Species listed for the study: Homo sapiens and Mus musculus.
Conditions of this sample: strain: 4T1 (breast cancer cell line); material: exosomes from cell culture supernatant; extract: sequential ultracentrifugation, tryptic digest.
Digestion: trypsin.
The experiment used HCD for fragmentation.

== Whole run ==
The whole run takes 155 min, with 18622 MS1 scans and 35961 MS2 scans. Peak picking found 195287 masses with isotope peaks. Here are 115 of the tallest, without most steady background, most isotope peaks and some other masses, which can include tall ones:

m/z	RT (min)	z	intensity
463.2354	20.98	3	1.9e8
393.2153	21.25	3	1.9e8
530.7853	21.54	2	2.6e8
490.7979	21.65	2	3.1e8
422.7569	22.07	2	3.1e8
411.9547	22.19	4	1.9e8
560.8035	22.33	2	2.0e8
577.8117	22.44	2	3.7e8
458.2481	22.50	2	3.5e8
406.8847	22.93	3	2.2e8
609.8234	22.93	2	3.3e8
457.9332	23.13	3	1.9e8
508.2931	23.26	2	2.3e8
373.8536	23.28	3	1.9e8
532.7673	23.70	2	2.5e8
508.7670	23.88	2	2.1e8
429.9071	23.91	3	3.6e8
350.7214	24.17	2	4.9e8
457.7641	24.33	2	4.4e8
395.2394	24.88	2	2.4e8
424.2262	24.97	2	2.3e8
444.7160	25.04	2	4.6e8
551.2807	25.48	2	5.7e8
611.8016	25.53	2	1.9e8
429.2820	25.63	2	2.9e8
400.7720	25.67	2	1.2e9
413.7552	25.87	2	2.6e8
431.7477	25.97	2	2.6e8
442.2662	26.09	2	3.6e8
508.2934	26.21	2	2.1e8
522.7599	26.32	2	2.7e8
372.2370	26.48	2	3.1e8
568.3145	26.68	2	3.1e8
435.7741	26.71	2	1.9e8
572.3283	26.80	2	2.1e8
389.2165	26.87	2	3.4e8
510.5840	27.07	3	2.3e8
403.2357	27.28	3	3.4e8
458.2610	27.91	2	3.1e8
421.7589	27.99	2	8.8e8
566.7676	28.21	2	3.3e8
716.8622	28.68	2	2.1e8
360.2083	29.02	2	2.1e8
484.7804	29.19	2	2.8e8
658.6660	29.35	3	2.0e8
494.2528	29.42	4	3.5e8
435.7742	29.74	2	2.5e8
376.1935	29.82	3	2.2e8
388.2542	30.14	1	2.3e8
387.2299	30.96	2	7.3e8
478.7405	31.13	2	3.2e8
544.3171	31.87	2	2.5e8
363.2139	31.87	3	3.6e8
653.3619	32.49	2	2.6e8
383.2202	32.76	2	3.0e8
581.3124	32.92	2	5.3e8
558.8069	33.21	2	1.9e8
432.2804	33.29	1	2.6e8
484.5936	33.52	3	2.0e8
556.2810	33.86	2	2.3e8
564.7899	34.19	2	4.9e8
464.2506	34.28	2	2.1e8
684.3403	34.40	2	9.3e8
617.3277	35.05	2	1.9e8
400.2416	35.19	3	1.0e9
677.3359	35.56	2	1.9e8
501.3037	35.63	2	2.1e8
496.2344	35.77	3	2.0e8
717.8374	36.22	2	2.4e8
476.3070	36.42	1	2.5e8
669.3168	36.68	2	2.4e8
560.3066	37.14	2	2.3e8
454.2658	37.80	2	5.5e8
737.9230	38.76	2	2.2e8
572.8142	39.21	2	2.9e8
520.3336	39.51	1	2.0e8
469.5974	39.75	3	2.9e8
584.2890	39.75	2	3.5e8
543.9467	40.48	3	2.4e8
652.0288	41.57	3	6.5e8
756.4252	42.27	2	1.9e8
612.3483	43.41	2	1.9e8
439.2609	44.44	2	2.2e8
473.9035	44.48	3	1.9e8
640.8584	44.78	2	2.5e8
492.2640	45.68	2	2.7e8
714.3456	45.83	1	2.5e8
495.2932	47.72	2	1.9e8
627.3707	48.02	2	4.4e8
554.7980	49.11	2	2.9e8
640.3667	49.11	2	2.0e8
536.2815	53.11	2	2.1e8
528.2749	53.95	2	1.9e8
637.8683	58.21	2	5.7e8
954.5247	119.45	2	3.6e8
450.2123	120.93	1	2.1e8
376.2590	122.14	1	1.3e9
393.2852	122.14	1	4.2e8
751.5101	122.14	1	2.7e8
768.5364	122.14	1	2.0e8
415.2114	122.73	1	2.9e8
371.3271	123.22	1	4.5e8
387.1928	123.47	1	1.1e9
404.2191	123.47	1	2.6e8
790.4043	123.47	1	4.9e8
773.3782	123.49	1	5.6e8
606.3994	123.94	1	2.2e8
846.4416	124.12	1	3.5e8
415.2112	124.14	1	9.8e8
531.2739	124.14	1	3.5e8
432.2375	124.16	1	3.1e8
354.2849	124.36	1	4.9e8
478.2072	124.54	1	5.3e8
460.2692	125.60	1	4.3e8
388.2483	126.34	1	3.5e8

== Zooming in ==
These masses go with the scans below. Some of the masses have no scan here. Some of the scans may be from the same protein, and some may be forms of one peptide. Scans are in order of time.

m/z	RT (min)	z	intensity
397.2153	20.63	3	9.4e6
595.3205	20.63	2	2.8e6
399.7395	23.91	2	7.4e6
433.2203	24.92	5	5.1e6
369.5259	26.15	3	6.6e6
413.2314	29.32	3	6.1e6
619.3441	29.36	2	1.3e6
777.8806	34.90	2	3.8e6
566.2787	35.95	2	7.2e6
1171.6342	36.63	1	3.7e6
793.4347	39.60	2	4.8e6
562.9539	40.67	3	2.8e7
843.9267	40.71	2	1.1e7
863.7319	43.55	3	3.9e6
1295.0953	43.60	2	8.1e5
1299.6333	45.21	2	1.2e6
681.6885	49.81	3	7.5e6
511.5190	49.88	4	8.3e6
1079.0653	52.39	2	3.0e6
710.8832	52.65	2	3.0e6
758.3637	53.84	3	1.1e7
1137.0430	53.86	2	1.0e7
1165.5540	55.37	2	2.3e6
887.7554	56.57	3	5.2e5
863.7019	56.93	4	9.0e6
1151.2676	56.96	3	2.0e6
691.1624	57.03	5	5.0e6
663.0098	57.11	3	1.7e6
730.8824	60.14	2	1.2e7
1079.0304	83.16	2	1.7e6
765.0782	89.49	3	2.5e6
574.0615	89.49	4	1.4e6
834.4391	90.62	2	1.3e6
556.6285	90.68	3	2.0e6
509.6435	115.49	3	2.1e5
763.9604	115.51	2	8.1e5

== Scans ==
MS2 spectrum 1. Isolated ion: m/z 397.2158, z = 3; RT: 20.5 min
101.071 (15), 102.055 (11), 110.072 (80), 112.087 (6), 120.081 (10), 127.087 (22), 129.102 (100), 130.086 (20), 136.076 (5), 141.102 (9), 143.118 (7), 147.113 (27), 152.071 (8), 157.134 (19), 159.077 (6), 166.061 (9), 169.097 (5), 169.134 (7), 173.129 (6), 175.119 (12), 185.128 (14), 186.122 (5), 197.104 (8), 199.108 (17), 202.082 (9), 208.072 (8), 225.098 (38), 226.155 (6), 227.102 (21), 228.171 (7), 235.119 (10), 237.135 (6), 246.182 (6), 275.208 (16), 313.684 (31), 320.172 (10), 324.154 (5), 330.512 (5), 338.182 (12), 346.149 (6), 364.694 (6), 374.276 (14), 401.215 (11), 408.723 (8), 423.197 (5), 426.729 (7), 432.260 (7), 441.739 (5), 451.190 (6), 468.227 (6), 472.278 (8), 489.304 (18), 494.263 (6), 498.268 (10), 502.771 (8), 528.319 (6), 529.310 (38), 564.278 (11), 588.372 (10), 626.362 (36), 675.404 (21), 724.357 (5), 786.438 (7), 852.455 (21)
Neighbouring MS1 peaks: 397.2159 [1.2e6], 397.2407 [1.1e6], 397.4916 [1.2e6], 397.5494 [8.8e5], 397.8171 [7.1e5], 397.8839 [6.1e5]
Peptide call: LSHPEPPERK
Assignment confidence: 99%
Protein: Transmembrane protein 79 (Tmem79, Q9D709)
Fragment matches: imm. E 102.055 | imm. H 110.072 | imm. R-NH3 112.087 | y_1-H2O 129.102 | y_1-NH3 130.086 | y_1 147.113 | a_2 173.129 | y_5++ 313.684 | b_3-H2O 320.172 | PEP internal 324.154 | y_8+++ 330.512 | b_3 338.182 | y_7++ 426.729 | y_3 432.260 | y_4 529.310 | b_5 564.278 | y_5 626.362 | y_7 852.455
Probable second peptide in the scan: IASNQSVDVKK/3 at m/z 396.89, with b_2 185.128 | y_2 275.208 | y_3 374.276 | y_4 489.304 | y_5 588.372 | y_6 675.404

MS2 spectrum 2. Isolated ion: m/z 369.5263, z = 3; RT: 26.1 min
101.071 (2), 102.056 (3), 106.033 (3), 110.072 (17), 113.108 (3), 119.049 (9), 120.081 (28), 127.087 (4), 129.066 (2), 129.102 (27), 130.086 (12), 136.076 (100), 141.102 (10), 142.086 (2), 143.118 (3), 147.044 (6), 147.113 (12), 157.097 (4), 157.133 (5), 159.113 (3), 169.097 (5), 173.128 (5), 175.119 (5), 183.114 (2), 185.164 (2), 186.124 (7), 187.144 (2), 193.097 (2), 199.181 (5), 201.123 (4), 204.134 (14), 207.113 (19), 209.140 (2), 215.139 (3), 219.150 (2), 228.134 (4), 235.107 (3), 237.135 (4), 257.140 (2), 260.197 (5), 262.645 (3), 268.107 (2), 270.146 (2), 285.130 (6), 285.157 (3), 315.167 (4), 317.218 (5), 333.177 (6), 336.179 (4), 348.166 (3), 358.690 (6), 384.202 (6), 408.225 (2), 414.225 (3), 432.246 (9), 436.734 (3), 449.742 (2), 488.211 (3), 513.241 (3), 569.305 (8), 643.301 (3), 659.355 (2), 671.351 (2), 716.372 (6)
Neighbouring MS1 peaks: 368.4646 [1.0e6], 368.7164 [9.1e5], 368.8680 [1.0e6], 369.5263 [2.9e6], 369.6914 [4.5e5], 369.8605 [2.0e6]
Peptide call: YAGVFHVE(+57.02)K
Assignment confidence: 75%
Next best: other (prob. 25%)
Protein: CD44 antigen (Cd44, P15379), if the peptide is right
Fragment matches: AG-CO internal 101.071 | imm. H 110.072 | imm. F 120.081 | AG internal 129.066 | y_1-H2O 129.102 | y_1-NH3 130.086 | imm. Y 136.076 | y_1 147.113 | GV internal 157.097 | a_2 207.113 | HV-CO internal 209.140 | AGV internal 228.134 | b_2 235.107 | HV internal 237.135 | y_4++ 285.157 | y_2-H2O 315.167 | y_2 333.177 | y_5++ 358.690 | VFH internal 384.202 | y_6++ 408.225 | y_3 432.246 | y_7++ 436.734 | y_4 569.305 | y_5 716.372

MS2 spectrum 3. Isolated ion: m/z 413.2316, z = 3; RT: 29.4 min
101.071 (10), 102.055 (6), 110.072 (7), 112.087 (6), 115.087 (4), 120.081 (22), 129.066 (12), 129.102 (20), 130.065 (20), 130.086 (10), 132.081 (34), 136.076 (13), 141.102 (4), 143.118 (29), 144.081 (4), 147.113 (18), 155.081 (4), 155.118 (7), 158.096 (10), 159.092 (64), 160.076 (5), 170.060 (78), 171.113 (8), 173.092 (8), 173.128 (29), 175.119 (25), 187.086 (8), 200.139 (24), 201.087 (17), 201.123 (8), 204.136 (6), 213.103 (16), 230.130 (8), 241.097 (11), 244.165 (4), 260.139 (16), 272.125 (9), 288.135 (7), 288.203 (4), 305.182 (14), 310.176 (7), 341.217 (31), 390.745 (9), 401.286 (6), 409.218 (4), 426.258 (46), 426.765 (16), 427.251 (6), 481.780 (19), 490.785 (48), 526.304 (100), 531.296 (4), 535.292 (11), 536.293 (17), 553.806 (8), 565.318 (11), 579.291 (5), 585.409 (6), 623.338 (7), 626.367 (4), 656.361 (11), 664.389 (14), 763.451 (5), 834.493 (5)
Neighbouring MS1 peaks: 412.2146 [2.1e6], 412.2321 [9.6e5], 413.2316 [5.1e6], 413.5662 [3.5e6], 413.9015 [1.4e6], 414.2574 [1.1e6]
Peptide call: WAEAVVRPPGR
Assignment confidence: 99%
Protein: Transmembrane protein 79 (Tmem79, Q9D709)
Fragment matches: imm. E 102.055 | imm. R-NH3 112.087 | imm. W 159.092 | y_1 175.119 | a_2 230.130 | AEA internal 272.125 | y_7++ 390.745 | y_4-NH3 409.218 | y_9-H2O++ 481.780 | y_9++ 490.785 | y_10++ 526.304 | y_5-NH3 565.318 | y_6-NH3 664.389 | y_7-NH3 763.451 | y_8-NH3 834.493

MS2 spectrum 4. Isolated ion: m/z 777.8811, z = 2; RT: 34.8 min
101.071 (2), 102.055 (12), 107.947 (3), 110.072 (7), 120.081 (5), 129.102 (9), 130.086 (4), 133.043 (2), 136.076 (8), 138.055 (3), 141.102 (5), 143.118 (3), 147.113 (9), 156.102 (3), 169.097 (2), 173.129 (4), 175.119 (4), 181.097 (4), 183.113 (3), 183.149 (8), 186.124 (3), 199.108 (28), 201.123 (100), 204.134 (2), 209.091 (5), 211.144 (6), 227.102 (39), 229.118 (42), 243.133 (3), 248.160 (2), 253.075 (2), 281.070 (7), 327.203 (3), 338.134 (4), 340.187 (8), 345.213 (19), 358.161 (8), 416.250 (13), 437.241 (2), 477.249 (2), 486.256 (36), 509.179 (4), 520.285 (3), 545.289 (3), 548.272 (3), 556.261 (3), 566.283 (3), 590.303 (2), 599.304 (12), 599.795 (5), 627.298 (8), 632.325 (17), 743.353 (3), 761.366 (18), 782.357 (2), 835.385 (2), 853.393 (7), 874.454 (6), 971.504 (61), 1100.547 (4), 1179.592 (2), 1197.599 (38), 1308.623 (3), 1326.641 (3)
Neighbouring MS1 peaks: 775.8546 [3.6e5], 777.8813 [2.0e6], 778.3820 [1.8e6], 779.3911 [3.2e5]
Peptide call: DIEPEPLESEAPTK
Assignment confidence: 99%
Protein: Transmembrane protein 79 (Tmem79, Q9D709)
Fragment matches: imm. E 102.055 | y_1-H2O 129.102 | y_1-NH3 130.086 | AP-CO internal 141.102 | y_1 147.113 | AP internal 169.097 | PT-H2O internal 181.097 | PL-CO internal 183.149 | PT internal 199.108 | a_2 201.123 | EP-H2O internal 209.091 | PL internal 211.144 | EP internal 227.102 | b_2 229.118 | IE internal 243.133 | y_2 248.160 | y_3-H2O 327.203 | IEP internal 340.187 | y_3 345.213 | b_3 358.161 | y_4 416.250 | PEPL internal 437.241 | y_9-H2O++ 477.249 | y_9++ 486.256 | y_5 545.289 | PLESE internal 556.261 | PEPLE internal 566.283 | y_11-H2O++ 590.303 | y_11++ 599.304 | PLESEA internal 627.298 | y_6 632.325 | y_7-H2O 743.353 | y_7 761.366 | y_8 874.454 | y_9 971.504 | y_10 1100.547 | y_11-H2O 1179.592 | y_11 1197.599 | y_12-H2O 1308.623 | y_12 1326.641

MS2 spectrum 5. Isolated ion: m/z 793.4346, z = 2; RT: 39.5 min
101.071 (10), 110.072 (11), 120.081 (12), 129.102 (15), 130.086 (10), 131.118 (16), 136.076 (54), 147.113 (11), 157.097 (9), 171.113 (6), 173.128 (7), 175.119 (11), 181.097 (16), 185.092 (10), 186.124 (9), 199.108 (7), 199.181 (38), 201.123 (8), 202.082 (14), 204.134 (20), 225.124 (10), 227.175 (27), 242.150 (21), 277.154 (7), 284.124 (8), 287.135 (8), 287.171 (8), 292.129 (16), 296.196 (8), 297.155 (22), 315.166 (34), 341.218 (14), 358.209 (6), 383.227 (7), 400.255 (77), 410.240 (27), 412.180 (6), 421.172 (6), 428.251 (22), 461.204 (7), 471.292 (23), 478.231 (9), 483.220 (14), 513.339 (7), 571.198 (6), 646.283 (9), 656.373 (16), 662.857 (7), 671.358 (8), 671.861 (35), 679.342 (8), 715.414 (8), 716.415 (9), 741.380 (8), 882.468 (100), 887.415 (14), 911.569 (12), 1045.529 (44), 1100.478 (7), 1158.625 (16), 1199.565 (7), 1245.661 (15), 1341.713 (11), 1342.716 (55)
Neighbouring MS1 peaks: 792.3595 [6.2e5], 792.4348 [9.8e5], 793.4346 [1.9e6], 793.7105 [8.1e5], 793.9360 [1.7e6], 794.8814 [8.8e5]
Peptide call: unassigned

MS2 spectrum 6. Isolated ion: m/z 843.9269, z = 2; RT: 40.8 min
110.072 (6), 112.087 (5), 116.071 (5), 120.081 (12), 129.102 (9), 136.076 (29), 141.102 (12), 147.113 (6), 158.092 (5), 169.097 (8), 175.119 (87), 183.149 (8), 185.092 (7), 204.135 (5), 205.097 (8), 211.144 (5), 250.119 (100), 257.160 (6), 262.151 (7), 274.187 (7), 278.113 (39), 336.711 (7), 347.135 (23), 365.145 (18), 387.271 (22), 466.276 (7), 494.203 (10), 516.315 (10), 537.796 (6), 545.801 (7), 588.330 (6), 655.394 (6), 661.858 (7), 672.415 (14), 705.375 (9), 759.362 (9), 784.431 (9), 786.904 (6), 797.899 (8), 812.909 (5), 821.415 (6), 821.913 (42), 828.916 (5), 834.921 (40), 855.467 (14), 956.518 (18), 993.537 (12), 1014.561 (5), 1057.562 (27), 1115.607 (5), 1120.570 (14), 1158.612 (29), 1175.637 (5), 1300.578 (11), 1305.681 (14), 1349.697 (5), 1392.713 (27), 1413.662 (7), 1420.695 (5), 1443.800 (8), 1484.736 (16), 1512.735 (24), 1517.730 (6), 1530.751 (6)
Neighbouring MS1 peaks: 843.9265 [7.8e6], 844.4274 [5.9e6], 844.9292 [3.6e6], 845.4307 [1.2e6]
Peptide call: (+57.02)-GYSFTTTAEREIVR
Assignment confidence: 85%
Next best: other (prob. 15%)
Protein: Actin, cytoplasmic 2 (Actg1, P63260) (or a close relative)
Fragment matches: imm. R-NH3 112.087 | imm. F 120.081 | imm. Y 136.076 | y_1-NH3 158.092 | y_1 175.119 | a_2 250.119 | y_2-NH3 257.160 | y_2 274.187 | b_2 278.113 | b_3-H2O 347.135 | b_3 365.145 | y_3 387.271 | b_4-H2O 494.203 | y_4 516.315 | y_9++ 537.796 | y_5-NH3 655.394 | y_11++ 661.858 | y_5 672.415 | y_12++ 705.375 | y_6-NH3 784.431 | y_13++ 786.904 | prec-H2O++ 834.921 | y_7-NH3 855.467 | y_8-NH3 956.518 | y_9-NH3 1057.562 | y_10-NH3 1158.612 | y_10 1175.637 | b_11 1300.578 | y_11-NH3 1305.681 | y_12-NH3 1392.713 | b_12 1413.662 | a_13 1484.736 | b_13 1512.735

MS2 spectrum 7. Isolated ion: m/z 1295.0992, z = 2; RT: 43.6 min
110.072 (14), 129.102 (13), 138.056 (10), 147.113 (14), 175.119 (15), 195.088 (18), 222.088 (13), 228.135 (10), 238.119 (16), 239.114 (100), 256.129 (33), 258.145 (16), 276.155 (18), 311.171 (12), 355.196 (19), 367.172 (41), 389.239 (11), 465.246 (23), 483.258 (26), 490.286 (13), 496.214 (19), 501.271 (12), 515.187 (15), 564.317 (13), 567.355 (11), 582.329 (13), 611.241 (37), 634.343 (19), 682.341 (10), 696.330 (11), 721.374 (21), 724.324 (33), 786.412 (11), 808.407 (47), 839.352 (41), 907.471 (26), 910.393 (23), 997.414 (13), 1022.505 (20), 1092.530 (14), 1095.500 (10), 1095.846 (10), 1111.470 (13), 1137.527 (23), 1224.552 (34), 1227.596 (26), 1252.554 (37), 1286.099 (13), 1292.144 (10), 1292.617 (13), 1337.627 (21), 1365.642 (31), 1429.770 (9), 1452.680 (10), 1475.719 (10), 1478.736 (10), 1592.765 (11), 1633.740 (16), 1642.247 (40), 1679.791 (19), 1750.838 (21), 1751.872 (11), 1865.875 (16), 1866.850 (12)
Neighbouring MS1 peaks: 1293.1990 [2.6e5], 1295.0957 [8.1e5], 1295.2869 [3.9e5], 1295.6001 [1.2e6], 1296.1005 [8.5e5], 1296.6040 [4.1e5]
Peptide call: THQEDIDASNIIDDDVSSGSTIEK
Assignment confidence: 99%
Protein: CD44 antigen (Cd44, P15379)
Fragment matches: imm. H 110.072 | y_1-H2O 129.102 | y_1 147.113 | NI internal 228.135 | b_2 239.114 | y_2-H2O 258.145 | y_2 276.155 | b_3 367.172 | y_3 389.239 | y_4 490.286 | b_4 496.214 | b_5 611.241 | y_6 634.343 | a_6 696.330 | y_7 721.374 | b_6 724.324 | y_8 808.407 | b_7 839.352 | y_9 907.471 | b_8 910.393 | b_9 997.414 | y_10 1022.505 | b_10 1111.470 | y_11 1137.527 | b_11 1224.552 | y_12 1252.554 | prec-H2O++ 1286.099 | b_12 1337.627 | y_13 1365.642 | b_13 1452.680 | y_14 1478.736 | y_15 1592.765 | y_16 1679.791 | y_17 1750.838 | y_18 1865.875

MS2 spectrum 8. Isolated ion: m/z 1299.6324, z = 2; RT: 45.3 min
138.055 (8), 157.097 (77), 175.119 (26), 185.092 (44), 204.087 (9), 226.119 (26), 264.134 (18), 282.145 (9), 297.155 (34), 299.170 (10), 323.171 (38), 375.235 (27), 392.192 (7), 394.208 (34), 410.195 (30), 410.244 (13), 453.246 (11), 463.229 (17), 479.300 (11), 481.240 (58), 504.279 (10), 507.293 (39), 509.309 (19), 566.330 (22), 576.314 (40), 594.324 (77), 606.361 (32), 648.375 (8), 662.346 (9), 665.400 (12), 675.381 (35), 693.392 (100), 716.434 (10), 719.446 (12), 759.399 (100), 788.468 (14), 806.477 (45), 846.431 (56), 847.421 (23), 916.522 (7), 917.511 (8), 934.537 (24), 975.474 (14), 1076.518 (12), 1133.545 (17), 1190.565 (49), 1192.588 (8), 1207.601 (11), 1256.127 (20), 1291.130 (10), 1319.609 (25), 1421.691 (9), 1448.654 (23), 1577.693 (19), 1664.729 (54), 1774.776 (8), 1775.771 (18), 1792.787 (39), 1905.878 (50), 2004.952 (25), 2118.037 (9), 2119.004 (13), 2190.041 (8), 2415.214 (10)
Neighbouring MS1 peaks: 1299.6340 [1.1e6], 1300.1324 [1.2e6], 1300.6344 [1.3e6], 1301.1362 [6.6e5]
Peptide call: SPPQALVLQSEEEGGTESPGTESLR
Assignment confidence: 99%
Protein: Transmembrane protein 79 (Tmem79, Q9D709)
Fragment matches: a_2 157.097 | y_1 175.119 | b_2 185.092 | PQ internal 226.119 | b_3-H2O 264.134 | b_3 282.145 | PQA internal 297.155 | PPQ internal 323.171 | y_3 375.235 | b_4-H2O 392.192 | PPQA internal 394.208 | a_5 453.246 | b_5-H2O 463.229 | b_5 481.240 | y_4 504.279 | PPQAL internal 507.293 | PQALV internal 509.309 | a_6 566.330 | b_6-H2O 576.314 | b_6 594.324 | PPQALV internal 606.361 | y_6 662.346 | a_7 665.400 | b_7-H2O 675.381 | b_7 693.392 | y_7 759.399 | b_8-H2O 788.468 | b_8 806.477 | y_8 846.431 | b_9-H2O 916.522 | b_9-NH3 917.511 | b_9 934.537 | y_9 975.474 | y_10 1076.518 | y_11 1133.545 | y_12 1190.565 | y_24++ 1256.127 | y_13 1319.609 | y_14 1448.654 | y_15 1577.693 | y_16 1664.729 | y_17-H2O 1774.776 | y_17-NH3 1775.771 | y_17 1792.787 | y_18 1905.878 | y_19 2004.952 | y_20 2118.037

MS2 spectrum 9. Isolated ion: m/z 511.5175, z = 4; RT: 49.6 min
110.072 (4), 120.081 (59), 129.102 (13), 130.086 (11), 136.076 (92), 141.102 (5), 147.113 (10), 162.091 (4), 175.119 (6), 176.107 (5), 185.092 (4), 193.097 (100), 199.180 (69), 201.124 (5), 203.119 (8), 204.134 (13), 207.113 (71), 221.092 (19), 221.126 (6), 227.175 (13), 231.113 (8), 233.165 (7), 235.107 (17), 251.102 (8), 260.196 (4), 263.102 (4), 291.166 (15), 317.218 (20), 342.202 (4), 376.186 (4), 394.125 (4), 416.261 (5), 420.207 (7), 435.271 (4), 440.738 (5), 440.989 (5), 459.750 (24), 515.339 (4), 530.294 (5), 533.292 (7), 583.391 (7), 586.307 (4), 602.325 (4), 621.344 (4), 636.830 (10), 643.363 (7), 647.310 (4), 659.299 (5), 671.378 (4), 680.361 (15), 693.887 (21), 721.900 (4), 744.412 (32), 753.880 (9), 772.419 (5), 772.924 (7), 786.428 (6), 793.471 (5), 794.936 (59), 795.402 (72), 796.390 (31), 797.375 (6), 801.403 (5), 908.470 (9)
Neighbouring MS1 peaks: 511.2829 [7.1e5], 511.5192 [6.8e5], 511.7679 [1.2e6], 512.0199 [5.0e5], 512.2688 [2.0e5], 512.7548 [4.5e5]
Peptide call: GYSFTTTAEREIVRD(+57.02)IK
Assignment confidence: 15%
Next best: GYSFTTTAERE(+57.02)IVRDIK (prob. 10%); GYSFTTTAE(+57.02)REIVRDIK (prob. 10%); other (prob. 65%)
Protein: Actin, cytoplasmic 2 (Actg1, P63260) (or a close relative), if the peptide is right
Fragment matches (best match): imm. F 120.081 | y_1-H2O 129.102 | y_1-NH3 130.086 | imm. Y 136.076 | y_1 147.113 | a_2 193.097 | SF-CO internal 207.113 | b_2 221.092 | SF internal 235.107 | YS internal 251.102 | y_2 260.196 | EIV internal 342.202 | y_13+++ 530.294 | y_10++ 643.363 | y_11++ 693.887 | y_12++ 744.412 | y_13-NH3++ 786.428 | y_13++ 794.936

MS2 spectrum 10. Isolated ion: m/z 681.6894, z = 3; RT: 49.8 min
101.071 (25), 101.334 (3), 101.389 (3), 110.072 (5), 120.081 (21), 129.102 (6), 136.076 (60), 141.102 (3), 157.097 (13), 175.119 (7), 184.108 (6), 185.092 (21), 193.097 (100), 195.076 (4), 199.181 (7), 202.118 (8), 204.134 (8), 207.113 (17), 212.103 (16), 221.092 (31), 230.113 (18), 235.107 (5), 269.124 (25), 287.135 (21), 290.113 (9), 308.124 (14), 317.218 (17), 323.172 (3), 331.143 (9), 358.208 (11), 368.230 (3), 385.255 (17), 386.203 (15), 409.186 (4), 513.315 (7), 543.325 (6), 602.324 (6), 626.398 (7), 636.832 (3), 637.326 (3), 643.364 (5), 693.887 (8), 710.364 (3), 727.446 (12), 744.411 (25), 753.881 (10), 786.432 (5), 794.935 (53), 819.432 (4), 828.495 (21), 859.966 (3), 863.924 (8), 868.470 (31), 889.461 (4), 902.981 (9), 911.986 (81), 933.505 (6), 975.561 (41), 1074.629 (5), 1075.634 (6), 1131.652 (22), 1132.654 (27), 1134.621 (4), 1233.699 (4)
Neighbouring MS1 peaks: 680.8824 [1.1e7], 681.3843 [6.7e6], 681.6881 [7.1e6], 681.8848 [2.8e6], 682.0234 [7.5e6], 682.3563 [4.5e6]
Peptide call: unknown

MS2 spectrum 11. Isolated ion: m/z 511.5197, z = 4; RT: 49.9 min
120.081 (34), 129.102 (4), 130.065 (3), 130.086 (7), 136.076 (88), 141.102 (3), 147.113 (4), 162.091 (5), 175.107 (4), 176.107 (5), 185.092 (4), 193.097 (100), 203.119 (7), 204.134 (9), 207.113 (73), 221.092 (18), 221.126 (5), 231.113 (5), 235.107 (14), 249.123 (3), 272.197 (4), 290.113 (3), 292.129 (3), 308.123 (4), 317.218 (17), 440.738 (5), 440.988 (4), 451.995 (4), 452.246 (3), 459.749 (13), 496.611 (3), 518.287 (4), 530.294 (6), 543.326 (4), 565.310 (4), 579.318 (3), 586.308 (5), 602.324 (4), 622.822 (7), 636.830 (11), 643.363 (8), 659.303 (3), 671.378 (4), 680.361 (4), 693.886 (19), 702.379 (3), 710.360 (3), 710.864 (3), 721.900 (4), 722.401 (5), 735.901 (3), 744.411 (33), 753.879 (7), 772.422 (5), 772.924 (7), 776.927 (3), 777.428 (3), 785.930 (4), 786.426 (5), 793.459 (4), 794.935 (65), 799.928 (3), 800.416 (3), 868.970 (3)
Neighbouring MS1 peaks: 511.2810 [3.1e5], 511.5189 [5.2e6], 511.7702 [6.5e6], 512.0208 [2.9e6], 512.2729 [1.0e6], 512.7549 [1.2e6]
Peptide call: GYSFTTTAEREIVRD(+57.02)IK
Assignment confidence: 30%
Next best: GYSFTTTAERE(+57.02)IVRDIK (prob. 25%); other (prob. 45%)
Protein: Actin, cytoplasmic 2 (Actg1, P63260) (or a close relative), if the peptide is right
Fragment matches (best match): imm. F 120.081 | y_1-H2O 129.102 | y_1-NH3 130.086 | imm. Y 136.076 | y_1 147.113 | a_2 193.097 | SF-CO internal 207.113 | b_2 221.092 | FT-CO internal 221.126 | FT-H2O internal 231.113 | SF internal 235.107 | FT internal 249.123 | b_3-H2O 290.113 | b_3 308.123 | y_12+++ 496.611 | y_13+++ 530.294 | y_8++ 543.326 | y_14+++ 579.318 | y_10++ 643.363 | y_11++ 693.886 | y_12-NH3++ 735.901 | y_12++ 744.411 | y_13-H2O++ 785.930 | y_13-NH3++ 786.426 | y_13++ 794.935

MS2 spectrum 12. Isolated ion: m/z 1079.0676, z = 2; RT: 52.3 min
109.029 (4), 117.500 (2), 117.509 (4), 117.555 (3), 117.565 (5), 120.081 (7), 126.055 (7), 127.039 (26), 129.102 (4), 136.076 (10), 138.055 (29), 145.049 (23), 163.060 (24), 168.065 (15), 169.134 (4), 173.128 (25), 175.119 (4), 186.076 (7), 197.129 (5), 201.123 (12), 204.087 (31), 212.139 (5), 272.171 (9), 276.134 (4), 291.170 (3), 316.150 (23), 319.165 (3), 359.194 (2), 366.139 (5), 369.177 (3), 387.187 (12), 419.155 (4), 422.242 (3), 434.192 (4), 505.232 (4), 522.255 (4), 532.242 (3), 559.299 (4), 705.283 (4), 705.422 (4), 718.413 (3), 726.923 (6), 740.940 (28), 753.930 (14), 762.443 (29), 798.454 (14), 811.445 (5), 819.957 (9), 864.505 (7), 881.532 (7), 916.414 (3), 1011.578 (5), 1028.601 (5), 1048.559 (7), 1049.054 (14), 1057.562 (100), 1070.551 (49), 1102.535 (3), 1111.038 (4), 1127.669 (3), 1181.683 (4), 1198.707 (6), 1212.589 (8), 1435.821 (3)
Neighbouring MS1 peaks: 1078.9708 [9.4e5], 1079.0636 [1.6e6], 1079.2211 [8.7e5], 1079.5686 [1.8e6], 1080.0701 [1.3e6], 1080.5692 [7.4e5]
Peptide call: AGFAGDDAPR(+0.98)AVFPSIVGRPR
Assignment confidence: 90%
Protein: Actin, cytoplasmic 2 (Actg1, P63260) (or a close relative)
Fragment matches: imm. F 120.081 | y_1 175.119 | y_2 272.171 | b_3 276.134 | b_8 705.283 | y_13-NH3++ 718.413 | y_13++ 726.923 | y_14-NH3++ 753.930 | y_14++ 762.443 | y_15-NH3++ 811.445 | y_15++ 819.957 | y_8-NH3 864.505 | y_8 881.532 | y_9-NH3 1011.578 | y_9 1028.601 | prec-NH3++ 1070.551 | y_10 1127.669 | y_11-NH3 1181.683 | y_11 1198.707 | y_13-NH3 1435.821

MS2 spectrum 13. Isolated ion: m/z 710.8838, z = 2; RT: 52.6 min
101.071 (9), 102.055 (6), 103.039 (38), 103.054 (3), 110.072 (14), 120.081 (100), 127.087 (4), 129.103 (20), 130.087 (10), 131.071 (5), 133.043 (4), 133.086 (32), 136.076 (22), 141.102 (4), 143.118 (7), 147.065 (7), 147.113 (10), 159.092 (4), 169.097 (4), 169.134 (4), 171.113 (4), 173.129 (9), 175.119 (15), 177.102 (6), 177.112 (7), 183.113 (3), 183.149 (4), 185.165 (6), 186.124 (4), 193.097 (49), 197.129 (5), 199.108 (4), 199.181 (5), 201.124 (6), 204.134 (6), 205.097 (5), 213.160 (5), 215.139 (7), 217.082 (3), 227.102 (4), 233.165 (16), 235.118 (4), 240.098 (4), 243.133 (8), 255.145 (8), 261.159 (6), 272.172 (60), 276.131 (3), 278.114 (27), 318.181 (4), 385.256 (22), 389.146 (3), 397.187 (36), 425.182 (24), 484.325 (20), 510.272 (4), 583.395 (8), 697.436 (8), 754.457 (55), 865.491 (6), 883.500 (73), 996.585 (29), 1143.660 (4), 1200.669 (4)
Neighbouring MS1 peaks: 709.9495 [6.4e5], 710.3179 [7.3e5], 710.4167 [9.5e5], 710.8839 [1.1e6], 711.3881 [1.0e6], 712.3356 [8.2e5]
Peptide call: (+57.02)-YGFIEGNVVIPR
Assignment confidence: 85%
Next best: other (prob. 15%)
Protein: CD44 antigen (Cd44, P15379)
Fragment matches: imm. E 102.055 | imm. F 120.081 | imm. Y 136.076 | y_1 175.119 | GF-CO internal 177.102 | VI-CO internal 185.165 | a_1 193.097 | GF internal 205.097 | VI internal 213.160 | IE-CO internal 215.139 | FI-CO internal 233.165 | IE internal 243.133 | y_2-NH3 255.145 | FI internal 261.159 | y_2 272.172 | b_2 278.114 | GFI internal 318.181 | y_3 385.256 | a_3 397.187 | b_3 425.182 | y_4 484.325 | y_5 583.395 | y_6 697.436 | y_7 754.457 | y_8-H2O 865.491 | y_8 883.500 | y_9 996.585 | y_10 1143.660 | y_11 1200.669

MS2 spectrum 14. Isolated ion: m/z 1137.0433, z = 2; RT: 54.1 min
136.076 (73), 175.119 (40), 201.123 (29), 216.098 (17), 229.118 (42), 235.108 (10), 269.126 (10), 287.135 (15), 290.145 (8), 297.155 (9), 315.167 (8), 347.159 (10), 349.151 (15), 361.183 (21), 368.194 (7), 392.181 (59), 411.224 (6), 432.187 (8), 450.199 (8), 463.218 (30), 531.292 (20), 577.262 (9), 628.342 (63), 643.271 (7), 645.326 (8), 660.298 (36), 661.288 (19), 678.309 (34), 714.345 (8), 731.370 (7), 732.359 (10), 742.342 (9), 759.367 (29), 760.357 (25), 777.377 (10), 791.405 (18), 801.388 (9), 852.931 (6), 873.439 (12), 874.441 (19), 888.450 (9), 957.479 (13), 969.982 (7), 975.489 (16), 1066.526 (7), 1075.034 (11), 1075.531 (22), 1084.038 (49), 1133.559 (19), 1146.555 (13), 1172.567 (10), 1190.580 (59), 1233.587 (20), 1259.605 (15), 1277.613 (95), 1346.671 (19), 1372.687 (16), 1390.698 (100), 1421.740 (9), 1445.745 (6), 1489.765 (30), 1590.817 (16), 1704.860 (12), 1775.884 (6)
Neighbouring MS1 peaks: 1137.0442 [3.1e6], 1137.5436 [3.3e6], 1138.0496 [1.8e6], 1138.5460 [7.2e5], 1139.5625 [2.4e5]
Peptide call: DLYANTVLSGGTTMYPDIADR
Assignment confidence: 90%
Protein: a variant or close relative of Actin, cytoplasmic 2 (Actg1, P63260)
Fragment matches: imm. Y 136.076 | y_1 175.119 | a_2 201.123 | GGT internal 216.098 | b_2 229.118 | ANT-H2O internal 269.126 | ANT internal 287.135 | y_2 290.145 | NTV-H2O internal 297.155 | NTV internal 315.167 | YAN internal 349.151 | y_3 361.183 | b_3 392.181 | YANT internal 450.199 | b_4 463.218 | b_5 577.262 | b_6-H2O 660.298 | b_6-NH3 661.288 | b_6 678.309 | b_7-H2O 759.367 | b_7-NH3 760.357 | b_7 777.377 | b_8-NH3 873.439

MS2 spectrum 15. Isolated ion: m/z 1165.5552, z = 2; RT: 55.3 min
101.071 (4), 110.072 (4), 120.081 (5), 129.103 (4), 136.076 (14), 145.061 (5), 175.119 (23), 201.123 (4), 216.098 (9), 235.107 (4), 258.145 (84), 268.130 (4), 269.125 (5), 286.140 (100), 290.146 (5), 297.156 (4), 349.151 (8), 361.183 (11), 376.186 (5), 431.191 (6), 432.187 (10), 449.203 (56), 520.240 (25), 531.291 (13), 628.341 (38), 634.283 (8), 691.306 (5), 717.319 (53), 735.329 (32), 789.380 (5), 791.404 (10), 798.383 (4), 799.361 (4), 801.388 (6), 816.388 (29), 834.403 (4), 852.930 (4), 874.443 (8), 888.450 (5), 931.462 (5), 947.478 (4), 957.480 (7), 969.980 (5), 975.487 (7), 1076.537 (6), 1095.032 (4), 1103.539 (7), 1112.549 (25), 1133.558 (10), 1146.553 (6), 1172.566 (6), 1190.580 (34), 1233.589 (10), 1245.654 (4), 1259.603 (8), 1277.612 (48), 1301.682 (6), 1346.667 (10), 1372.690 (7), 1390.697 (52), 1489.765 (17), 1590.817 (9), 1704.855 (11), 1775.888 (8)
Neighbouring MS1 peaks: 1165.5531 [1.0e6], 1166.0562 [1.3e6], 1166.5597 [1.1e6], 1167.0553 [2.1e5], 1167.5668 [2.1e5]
Against scan 14, this peptide measures about 57.02 Da heavier. Shared peaks include that scan's y_1, y_2 and y_3. Moved by the same mass: that scan's b_2 to 286.140, b_3 to 449.203, b_4 to 520.240, b_5 to 634.283, b_6 to 735.329.
Peptide call: (+57.02)-DLYANTVLSGGTTMYPDIADR
Assignment confidence: 70%
Next best: other (prob. 30%)
Protein: a variant or close relative of Actin, cytoplasmic 2 (Actg1, P63260), if the peptide is right
Fragment matches: imm. Y 136.076 | a_1 145.061 | y_1 175.119 | TV internal 201.123 | NT internal 216.098 | YA internal 235.107 | a_2 258.145 | b_2-H2O 268.130 | b_2 286.140 | y_2 290.146 | YAN internal 349.151 | y_3 361.183 | b_3-H2O 431.191 | b_3 449.203 | b_4 520.240 | b_5 634.283 | b_6-H2O 717.319 | b_6 735.329 | y_15-H2O++ 789.380 | y_15++ 798.383 | b_7-H2O 816.388 | b_7 834.403 | b_8 947.478

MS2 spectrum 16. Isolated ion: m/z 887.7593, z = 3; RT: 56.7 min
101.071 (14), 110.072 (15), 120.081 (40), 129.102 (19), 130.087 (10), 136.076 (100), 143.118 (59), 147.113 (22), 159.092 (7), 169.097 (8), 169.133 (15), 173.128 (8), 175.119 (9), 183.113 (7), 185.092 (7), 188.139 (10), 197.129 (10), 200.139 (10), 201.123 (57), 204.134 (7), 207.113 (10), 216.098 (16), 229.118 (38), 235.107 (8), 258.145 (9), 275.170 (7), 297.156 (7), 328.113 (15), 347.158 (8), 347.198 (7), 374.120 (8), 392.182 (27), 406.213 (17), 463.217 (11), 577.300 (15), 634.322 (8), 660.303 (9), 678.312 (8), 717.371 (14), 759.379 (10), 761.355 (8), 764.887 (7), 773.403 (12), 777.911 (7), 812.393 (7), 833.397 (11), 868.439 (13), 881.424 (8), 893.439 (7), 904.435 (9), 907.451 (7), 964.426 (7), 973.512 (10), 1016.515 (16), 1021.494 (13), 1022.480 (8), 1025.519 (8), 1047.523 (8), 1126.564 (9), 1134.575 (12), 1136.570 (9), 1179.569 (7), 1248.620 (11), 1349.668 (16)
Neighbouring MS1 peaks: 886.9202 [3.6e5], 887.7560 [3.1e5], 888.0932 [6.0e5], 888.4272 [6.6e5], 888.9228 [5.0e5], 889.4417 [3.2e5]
Peptide call: DLYANTVLSGGTTMYPDIADRMQK isolated at M+1
Assignment confidence: 25%
Next best: DLYANTVLSGGTTMYPDIADR(+0.98)MQK (prob. 10%); other (prob. 65%)
Protein: a variant or close relative of Actin, cytoplasmic 2 (Actg1, P63260), if the peptide is right
Fragment matches (best match): imm. Q 101.071 | y_1-H2O 129.102 | y_1-NH3 130.087 | imm. Y 136.076 | y_1 147.113 | a_2 201.123 | GGT internal 216.098 | b_2 229.118 | y_2-NH3 258.145 | y_2 275.170 | b_3 392.182 | y_3 406.213 | b_4 463.217 | b_6-H2O 660.303 | b_6 678.312 | y_15-H2O++ 833.397 | prec-H2O+++ 881.424 | b_10-H2O 1016.515

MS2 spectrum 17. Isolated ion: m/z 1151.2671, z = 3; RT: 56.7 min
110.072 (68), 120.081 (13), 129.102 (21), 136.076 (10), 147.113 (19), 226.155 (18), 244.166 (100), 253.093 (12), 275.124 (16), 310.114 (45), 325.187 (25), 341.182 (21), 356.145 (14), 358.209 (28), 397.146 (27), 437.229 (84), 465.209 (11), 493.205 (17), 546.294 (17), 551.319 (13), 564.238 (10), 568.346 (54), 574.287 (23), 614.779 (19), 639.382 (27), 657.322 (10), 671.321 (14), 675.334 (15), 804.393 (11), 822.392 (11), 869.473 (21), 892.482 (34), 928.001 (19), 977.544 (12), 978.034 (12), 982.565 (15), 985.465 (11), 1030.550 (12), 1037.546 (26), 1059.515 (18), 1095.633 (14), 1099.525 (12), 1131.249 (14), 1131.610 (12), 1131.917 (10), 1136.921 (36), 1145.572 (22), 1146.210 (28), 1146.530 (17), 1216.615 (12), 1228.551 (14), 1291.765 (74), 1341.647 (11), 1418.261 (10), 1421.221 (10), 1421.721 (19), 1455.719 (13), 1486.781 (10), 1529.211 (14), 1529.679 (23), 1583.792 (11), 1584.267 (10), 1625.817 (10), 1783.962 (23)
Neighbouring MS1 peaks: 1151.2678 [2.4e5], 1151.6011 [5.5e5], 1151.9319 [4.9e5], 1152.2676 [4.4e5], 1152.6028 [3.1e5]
Peptide call: IWHHTFYNELR(+0.98)VAPEEHPVLLTEAPLNPK
Assignment confidence: 99%
Protein: Actin, cytoplasmic 2 (Actg1, P63260) (or a close relative)
Fragment matches: imm. H 110.072 | imm. F 120.081 | y_1-H2O 129.102 | imm. Y 136.076 | y_1 147.113 | y_2-H2O 226.155 | y_2 244.166 | HH internal 275.124 | PLN internal 325.187 | y_3-NH3 341.182 | PEE internal 356.145 | y_3 358.209 | b_3 437.229 | PEEH internal 493.205 | a_4 546.294 | y_5-NH3 551.319 | y_5 568.346 | b_4 574.287 | b_9++ 614.779 | y_6 639.382 | b_5-H2O 657.322 | b_10++ 671.321 | b_5 675.334 | b_6-H2O 804.393 | y_8 869.473 | y_16++ 892.482 | y_17++ 928.001 | y_18++ 977.544 | y_9 982.565 | b_7 985.465 | y_10 1095.633 | b_9 1228.551 | y_12 1291.765 | b_10 1341.647 | y_16 1783.962

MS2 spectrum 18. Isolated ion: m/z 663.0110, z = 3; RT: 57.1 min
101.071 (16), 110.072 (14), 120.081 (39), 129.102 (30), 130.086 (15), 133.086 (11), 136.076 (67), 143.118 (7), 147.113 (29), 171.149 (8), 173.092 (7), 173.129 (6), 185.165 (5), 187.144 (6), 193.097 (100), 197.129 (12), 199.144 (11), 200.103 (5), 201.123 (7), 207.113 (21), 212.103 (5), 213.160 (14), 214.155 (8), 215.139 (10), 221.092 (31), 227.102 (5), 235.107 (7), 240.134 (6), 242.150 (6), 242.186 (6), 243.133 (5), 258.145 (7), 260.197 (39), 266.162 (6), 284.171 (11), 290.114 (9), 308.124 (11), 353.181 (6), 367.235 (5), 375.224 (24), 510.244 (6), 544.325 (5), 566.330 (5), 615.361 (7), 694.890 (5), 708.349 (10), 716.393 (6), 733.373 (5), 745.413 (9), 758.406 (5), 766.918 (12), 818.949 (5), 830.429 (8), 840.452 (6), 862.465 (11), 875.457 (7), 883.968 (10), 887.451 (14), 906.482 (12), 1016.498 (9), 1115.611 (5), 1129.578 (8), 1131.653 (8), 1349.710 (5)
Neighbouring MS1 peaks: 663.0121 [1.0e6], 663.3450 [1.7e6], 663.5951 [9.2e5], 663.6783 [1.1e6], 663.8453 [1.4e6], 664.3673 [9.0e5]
Peptide call: GYSFTTTAEREIVR(+0.98)DIK
Assignment confidence: 85%
Next best: other (prob. 15%)
Protein: Actin, cytoplasmic 2 (Actg1, P63260) (or a close relative)
Fragment matches: imm. F 120.081 | y_1-H2O 129.102 | y_1-NH3 130.086 | imm. Y 136.076 | y_1 147.113 | TA internal 173.092 | IV-CO internal 185.165 | a_2 193.097 | SF-CO internal 207.113 | IV internal 213.160 | EI-CO internal 215.139 | b_2 221.092 | SF internal 235.107 | y_2-H2O 242.186 | EI internal 243.133 | y_4-NH3++ 258.145 | y_2 260.197 | b_3-H2O 290.114 | b_3 308.124 | y_3 375.224 | y_12++ 716.393 | y_13-NH3++ 758.406 | y_13++ 766.918 | y_14++ 840.452 | y_15-NH3++ 875.457 | y_15++ 883.968

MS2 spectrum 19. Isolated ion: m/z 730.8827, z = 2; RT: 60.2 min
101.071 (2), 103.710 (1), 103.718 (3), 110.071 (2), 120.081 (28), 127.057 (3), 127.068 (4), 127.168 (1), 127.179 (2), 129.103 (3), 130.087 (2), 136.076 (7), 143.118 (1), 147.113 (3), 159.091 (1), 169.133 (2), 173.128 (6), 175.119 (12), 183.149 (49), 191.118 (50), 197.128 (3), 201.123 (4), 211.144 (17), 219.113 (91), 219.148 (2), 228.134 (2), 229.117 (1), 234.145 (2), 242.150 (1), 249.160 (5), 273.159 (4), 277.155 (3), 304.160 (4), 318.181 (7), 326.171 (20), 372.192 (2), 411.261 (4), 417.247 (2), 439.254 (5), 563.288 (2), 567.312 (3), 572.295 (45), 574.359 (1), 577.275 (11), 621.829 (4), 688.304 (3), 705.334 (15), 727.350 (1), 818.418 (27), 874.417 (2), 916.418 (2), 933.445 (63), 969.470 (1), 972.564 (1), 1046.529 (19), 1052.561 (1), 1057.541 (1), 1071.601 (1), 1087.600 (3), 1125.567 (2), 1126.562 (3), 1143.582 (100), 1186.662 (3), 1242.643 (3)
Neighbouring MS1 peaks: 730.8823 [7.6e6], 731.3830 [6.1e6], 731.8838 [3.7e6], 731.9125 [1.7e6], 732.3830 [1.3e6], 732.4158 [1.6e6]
Peptide call: AFVPIDLQC(+57.02)IER
Assignment confidence: 99%
Protein: Transmembrane protein 79 (Tmem79, Q9D709)
Fragment matches: imm. Q 101.071 | imm. F 120.081 | VP-CO internal 169.133 | y_1 175.119 | PI-CO internal 183.149 | a_2 191.118 | VP internal 197.128 | ID-CO internal 201.123 | PI internal 211.144 | b_2 219.113 | ID internal 229.117 | LQ internal 242.150 | y_2 304.160 | b_3 318.181 | PID internal 326.171 | y_3 417.247 | PIDL internal 439.254 | y_9-H2O++ 563.288 | PIDLQ internal 567.312 | y_9++ 572.295 | y_4 577.275 | y_10++ 621.829 | y_5-NH3 688.304 | y_5 705.334 | y_6 818.418 | y_7-NH3 916.418 | y_7 933.445 | y_8 1046.529 | y_9-H2O 1125.567 | y_9-NH3 1126.562 | y_9 1143.582 | y_10 1242.643

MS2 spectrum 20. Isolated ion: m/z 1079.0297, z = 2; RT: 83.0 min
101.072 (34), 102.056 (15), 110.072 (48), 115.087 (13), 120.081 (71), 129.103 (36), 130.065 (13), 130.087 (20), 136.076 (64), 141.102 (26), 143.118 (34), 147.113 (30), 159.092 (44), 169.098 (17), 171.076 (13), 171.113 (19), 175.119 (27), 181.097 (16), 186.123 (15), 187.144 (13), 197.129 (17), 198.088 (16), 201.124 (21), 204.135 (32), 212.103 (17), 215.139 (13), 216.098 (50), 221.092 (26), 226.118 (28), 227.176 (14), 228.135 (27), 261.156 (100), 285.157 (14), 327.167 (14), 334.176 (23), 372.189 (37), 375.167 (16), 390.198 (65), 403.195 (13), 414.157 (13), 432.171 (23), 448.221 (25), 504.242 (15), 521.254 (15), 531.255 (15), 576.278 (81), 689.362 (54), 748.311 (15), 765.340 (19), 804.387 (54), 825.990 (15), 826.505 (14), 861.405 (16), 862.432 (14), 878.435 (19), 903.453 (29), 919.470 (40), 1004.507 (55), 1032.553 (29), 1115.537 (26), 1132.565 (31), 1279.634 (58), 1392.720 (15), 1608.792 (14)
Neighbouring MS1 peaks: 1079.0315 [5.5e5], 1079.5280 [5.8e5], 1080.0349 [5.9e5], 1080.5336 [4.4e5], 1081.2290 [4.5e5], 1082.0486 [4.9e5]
Peptide call: YGINTTDIFQTVDLWE(+57.02)GK
Assignment confidence: 60%
Next best: YGINTTDIFQTVDLWEGK(+57.02) (prob. 10%); other (prob. 30%)
Protein: Transgelin-2 (Tagln2, Q9WVA4), if the peptide is right
Fragment matches (best match): imm. Q 101.072 | imm. F 120.081 | y_1-H2O 129.103 | y_1-NH3 130.087 | imm. Y 136.076 | GI-CO internal 143.118 | y_1 147.113 | imm. W 159.092 | GI internal 171.113 | y_2-H2O 186.123 | NT-H2O internal 198.088 | TV internal 201.124 | y_2 204.135 | NT internal 216.098 | b_2 221.092 | IN internal 228.135 | GIN internal 285.157 | b_3 334.176 | y_3-H2O 372.189 | y_3 390.198 | NTTD internal 432.171 | b_4 448.221 | DIFQ internal 504.242 | b_5-H2O 531.255 | y_4 576.278 | y_5 689.362 | b_7-NH3 748.311 | b_7 765.340 | y_6 804.387 | b_8-NH3 861.405 | b_8 878.435 | y_7 903.453 | y_8 1004.507 | y_9-NH3 1115.537 | y_9 1132.565 | y_10 1279.634 | y_11 1392.720 | y_13 1608.792

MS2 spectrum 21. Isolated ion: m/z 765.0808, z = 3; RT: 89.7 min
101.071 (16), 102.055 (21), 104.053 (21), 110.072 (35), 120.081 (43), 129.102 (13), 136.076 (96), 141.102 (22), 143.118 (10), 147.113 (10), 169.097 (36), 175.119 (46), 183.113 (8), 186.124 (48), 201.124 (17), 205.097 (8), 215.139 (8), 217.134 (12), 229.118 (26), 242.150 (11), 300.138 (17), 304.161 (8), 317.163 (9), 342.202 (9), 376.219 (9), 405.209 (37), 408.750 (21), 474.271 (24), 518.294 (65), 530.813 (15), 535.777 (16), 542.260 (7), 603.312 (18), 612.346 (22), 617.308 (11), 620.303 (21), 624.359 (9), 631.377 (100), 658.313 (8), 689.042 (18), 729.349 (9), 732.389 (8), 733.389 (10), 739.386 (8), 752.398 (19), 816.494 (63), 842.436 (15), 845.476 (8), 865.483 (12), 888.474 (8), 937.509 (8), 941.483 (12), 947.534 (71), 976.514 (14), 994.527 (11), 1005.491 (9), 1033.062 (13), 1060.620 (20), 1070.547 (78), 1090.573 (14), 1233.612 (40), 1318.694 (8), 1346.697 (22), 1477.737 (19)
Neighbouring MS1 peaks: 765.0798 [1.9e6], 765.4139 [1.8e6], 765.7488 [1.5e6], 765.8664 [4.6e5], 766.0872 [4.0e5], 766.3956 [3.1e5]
Peptide call: LDLAGRDLTDYLMK(+57.02)ILTER
Assignment confidence: 90%
Protein: Actin, cytoplasmic 2 (Actg1, P63260) (or a close relative)
Fragment matches: imm. E 102.055 | imm. M 104.053 | imm. Y 136.076 | y_1 175.119 | a_2 201.124 | LT internal 215.139 | b_2 229.118 | LAG internal 242.150 | y_2 304.161 | MK(+57.02) internal 317.163 | b_3 342.202 | y_3 405.209 | y_6++ 408.750 | y_7++ 474.271 | y_4 518.294 | y_8++ 530.813 | b_10++ 535.777 | y_9++ 612.346 | b_11++ 617.308 | y_5 631.377 | y_17+++ 689.042 | y_6 816.494 | b_15++ 888.474 | b_9-H2O 937.509 | y_7 947.534 | y_16++ 976.514 | y_17++ 1033.062 | y_8 1060.620 | b_10 1070.547 | y_18++ 1090.573 | b_11 1233.612 | a_12 1318.694 | b_12 1346.697 | b_13 1477.737

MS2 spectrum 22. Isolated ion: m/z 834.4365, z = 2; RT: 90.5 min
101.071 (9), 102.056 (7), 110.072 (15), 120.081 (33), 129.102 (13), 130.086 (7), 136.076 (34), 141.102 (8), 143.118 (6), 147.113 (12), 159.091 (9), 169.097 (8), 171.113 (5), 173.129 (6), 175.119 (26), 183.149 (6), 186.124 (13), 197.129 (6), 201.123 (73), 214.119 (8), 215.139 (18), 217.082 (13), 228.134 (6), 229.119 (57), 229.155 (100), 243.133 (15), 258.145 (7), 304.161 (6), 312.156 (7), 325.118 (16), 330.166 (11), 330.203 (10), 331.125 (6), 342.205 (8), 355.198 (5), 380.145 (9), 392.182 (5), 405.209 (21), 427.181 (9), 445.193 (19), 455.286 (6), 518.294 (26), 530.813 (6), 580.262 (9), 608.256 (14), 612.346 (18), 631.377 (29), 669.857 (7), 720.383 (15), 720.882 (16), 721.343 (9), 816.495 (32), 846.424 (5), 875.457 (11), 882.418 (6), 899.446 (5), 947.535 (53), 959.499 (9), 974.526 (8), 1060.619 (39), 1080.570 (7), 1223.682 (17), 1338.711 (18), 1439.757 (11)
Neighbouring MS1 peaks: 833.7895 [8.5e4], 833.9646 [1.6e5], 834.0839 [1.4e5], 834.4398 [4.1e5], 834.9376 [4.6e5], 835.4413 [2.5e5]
Against scan 21, the neutral mass is about 625.36 Da lighter. Shared peaks include scan 21's y_3, y_4, y_5, y_6, y_7, y_8, y_8++ and y_9++. Moved by the same mass, divided by the ion's charge: that scan's b_10 to 445.193 (b_4 here), b_11 to 608.256 (b_5 here), b_12 to 721.343 (b_6 here), y_17++ to 720.383 (y_11++ here).
Peptide call: DLTDYLMK(+57.02)ILTER
Assignment confidence: 90%
Protein: Actin, cytoplasmic 2 (Actg1, P63260) (or a close relative)
Fragment matches: imm. E 102.056 | imm. Y 136.076 | y_1 175.119 | LT-H2O internal 197.129 | a_2 201.123 | LT internal 215.139 | TD internal 217.082 | b_2 229.119 | y_2 304.161 | b_3-H2O 312.156 | b_3 330.166 | TDY internal 380.145 | DYL internal 392.182 | y_3 405.209 | b_4-H2O 427.181 | b_4 445.193 | y_4 518.294 | y_8++ 530.813 | a_5 580.262 | b_5 608.256 | y_9++ 612.346 | y_5 631.377 | y_10++ 669.857 | y_11++ 720.383 | y_11++ iso1 720.882 | b_6 721.343 | y_6 816.495 | y_7 947.535 | y_8 1060.619 | y_9 1223.682 | y_10 1338.711 | y_11 1439.757

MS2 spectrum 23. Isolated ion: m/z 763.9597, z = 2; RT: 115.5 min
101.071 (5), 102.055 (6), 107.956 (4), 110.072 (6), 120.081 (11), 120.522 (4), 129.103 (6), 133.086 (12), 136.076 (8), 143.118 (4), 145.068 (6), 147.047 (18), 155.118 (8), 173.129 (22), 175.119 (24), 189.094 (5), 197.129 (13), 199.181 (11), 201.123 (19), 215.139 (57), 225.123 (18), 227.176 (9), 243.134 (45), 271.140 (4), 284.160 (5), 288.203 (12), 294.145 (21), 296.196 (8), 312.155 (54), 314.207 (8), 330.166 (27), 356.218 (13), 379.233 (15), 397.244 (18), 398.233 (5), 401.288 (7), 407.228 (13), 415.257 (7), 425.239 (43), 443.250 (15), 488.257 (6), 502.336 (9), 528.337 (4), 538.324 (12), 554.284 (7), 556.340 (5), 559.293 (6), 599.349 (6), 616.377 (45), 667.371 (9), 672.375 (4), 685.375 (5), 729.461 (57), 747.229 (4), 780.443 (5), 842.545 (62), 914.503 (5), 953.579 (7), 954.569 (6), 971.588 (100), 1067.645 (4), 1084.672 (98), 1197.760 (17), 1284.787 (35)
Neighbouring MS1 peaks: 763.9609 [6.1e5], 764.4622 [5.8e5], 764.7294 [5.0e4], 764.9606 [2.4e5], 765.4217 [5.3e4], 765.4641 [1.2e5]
Peptide call: ELSILELLNTLLR
Assignment confidence: 99%
Protein: Myb-binding protein 1A (Mybbp1a, Q7TPV4)
Fragment matches: a_1 102.055 | LS-CO internal 173.129 | y_1 175.119 | IL-CO internal 199.181 | LS internal 201.123 | a_2 215.139 | b_2-H2O 225.123 | IL internal 227.176 | b_2 243.134 | y_2 288.203 | LSI-H2O internal 296.196 | b_3-H2O 312.155 | LSI internal 314.207 | b_3 330.166 | ILE internal 356.218 | y_3 401.288 | a_4 415.257 | b_4-H2O 425.239 | b_4 443.250 | y_4 502.336 | b_5-H2O 538.324 | y_5-NH3 599.349 | y_5 616.377 | b_6-H2O 667.371 | b_6 685.375 | y_6 729.461 | b_7-H2O 780.443 | y_7 842.545 | y_8-H2O 953.579 | y_8-NH3 954.569 | y_8 971.588 | y_9-NH3 1067.645 | y_9 1084.672 | y_10 1197.760 | y_11 1284.787

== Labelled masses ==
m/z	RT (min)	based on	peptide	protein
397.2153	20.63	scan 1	LSHPEPPERK	Tmem79
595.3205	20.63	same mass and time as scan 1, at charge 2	LSHPEPPERK	Tmem79
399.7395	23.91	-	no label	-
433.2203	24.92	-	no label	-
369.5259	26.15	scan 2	YAGVFHVE(+57.02)K (uncertain)	Cd44, if the peptide is right
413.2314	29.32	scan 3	WAEAVVRPPGR	Tmem79
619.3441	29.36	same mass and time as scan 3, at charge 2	WAEAVVRPPGR	Tmem79
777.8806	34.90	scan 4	DIEPEPLESEAPTK	Tmem79
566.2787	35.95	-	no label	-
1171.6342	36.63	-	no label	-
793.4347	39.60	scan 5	no label	-
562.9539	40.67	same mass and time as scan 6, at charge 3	(+57.02)-GYSFTTTAEREIVR	Actg1 (or a close relative)
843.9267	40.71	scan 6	(+57.02)-GYSFTTTAEREIVR	Actg1 (or a close relative)
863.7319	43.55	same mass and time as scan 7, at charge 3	THQEDIDASNIIDDDVSSGSTIEK	Cd44
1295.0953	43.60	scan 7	THQEDIDASNIIDDDVSSGSTIEK	Cd44
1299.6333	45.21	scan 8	SPPQALVLQSEEEGGTESPGTESLR	Tmem79
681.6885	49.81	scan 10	no label	-
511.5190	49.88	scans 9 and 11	GYSFTTTAEREIVRD(+57.02)IK (only a guess)	Actg1 (or a close relative), if the peptide is right
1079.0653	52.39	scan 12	AGFAGDDAPR(+0.98)AVFPSIVGRPR	Actg1 (or a close relative)
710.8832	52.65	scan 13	(+57.02)-YGFIEGNVVIPR	Cd44
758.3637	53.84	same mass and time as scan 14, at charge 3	DLYANTVLSGGTTMYPDIADR	a variant or close relative of Actg1
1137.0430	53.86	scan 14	DLYANTVLSGGTTMYPDIADR	a variant or close relative of Actg1
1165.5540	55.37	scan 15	(+57.02)-DLYANTVLSGGTTMYPDIADR (uncertain)	a variant or close relative of Actg1, if the peptide is right
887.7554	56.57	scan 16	DLYANTVLSGGTTMYPDIADRMQK isolated at M+1 (only a guess)	a variant or close relative of Actg1, if the peptide is right
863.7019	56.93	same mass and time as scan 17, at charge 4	IWHHTFYNELR(+0.98)VAPEEHPVLLTEAPLNPK	Actg1 (or a close relative)
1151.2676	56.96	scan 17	IWHHTFYNELR(+0.98)VAPEEHPVLLTEAPLNPK	Actg1 (or a close relative)
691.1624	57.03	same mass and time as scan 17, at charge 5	IWHHTFYNELR(+0.98)VAPEEHPVLLTEAPLNPK	Actg1 (or a close relative)
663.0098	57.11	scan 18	GYSFTTTAEREIVR(+0.98)DIK	Actg1 (or a close relative)
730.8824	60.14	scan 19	AFVPIDLQC(+57.02)IER	Tmem79
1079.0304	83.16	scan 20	YGINTTDIFQTVDLWE(+57.02)GK (uncertain)	Tagln2, if the peptide is right
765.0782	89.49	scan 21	LDLAGRDLTDYLMK(+57.02)ILTER	Actg1 (or a close relative)
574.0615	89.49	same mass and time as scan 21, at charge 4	LDLAGRDLTDYLMK(+57.02)ILTER	Actg1 (or a close relative)
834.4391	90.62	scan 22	DLTDYLMK(+57.02)ILTER	Actg1 (or a close relative)
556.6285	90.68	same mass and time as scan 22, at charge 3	DLTDYLMK(+57.02)ILTER	Actg1 (or a close relative)
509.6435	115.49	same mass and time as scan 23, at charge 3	ELSILELLNTLLR	Mybbp1a
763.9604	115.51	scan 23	ELSILELLNTLLR	Mybbp1a

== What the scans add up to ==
- Scans 1, 3, 4, 8 and 19: 5 peptides of Transmembrane protein 79 (Tmem79, Q9D709). These scans cover residues 21-45, 93-106, 125-136 and 161-181 of its 391 residues.
- Scans 6, 12, 14, 17, 18, 21 and 22: 7 peptides of Actin, cytoplasmic 2 (Actg1, P63260) or of its close relatives. Scans 9, 11, 15 and 16 may belong here too.
- Scans 7 and 13: 2 peptides of CD44 antigen (Cd44, P15379). These scans cover residues 81-92 and 166-189 of its 778 residues. Scan 2 may belong here too.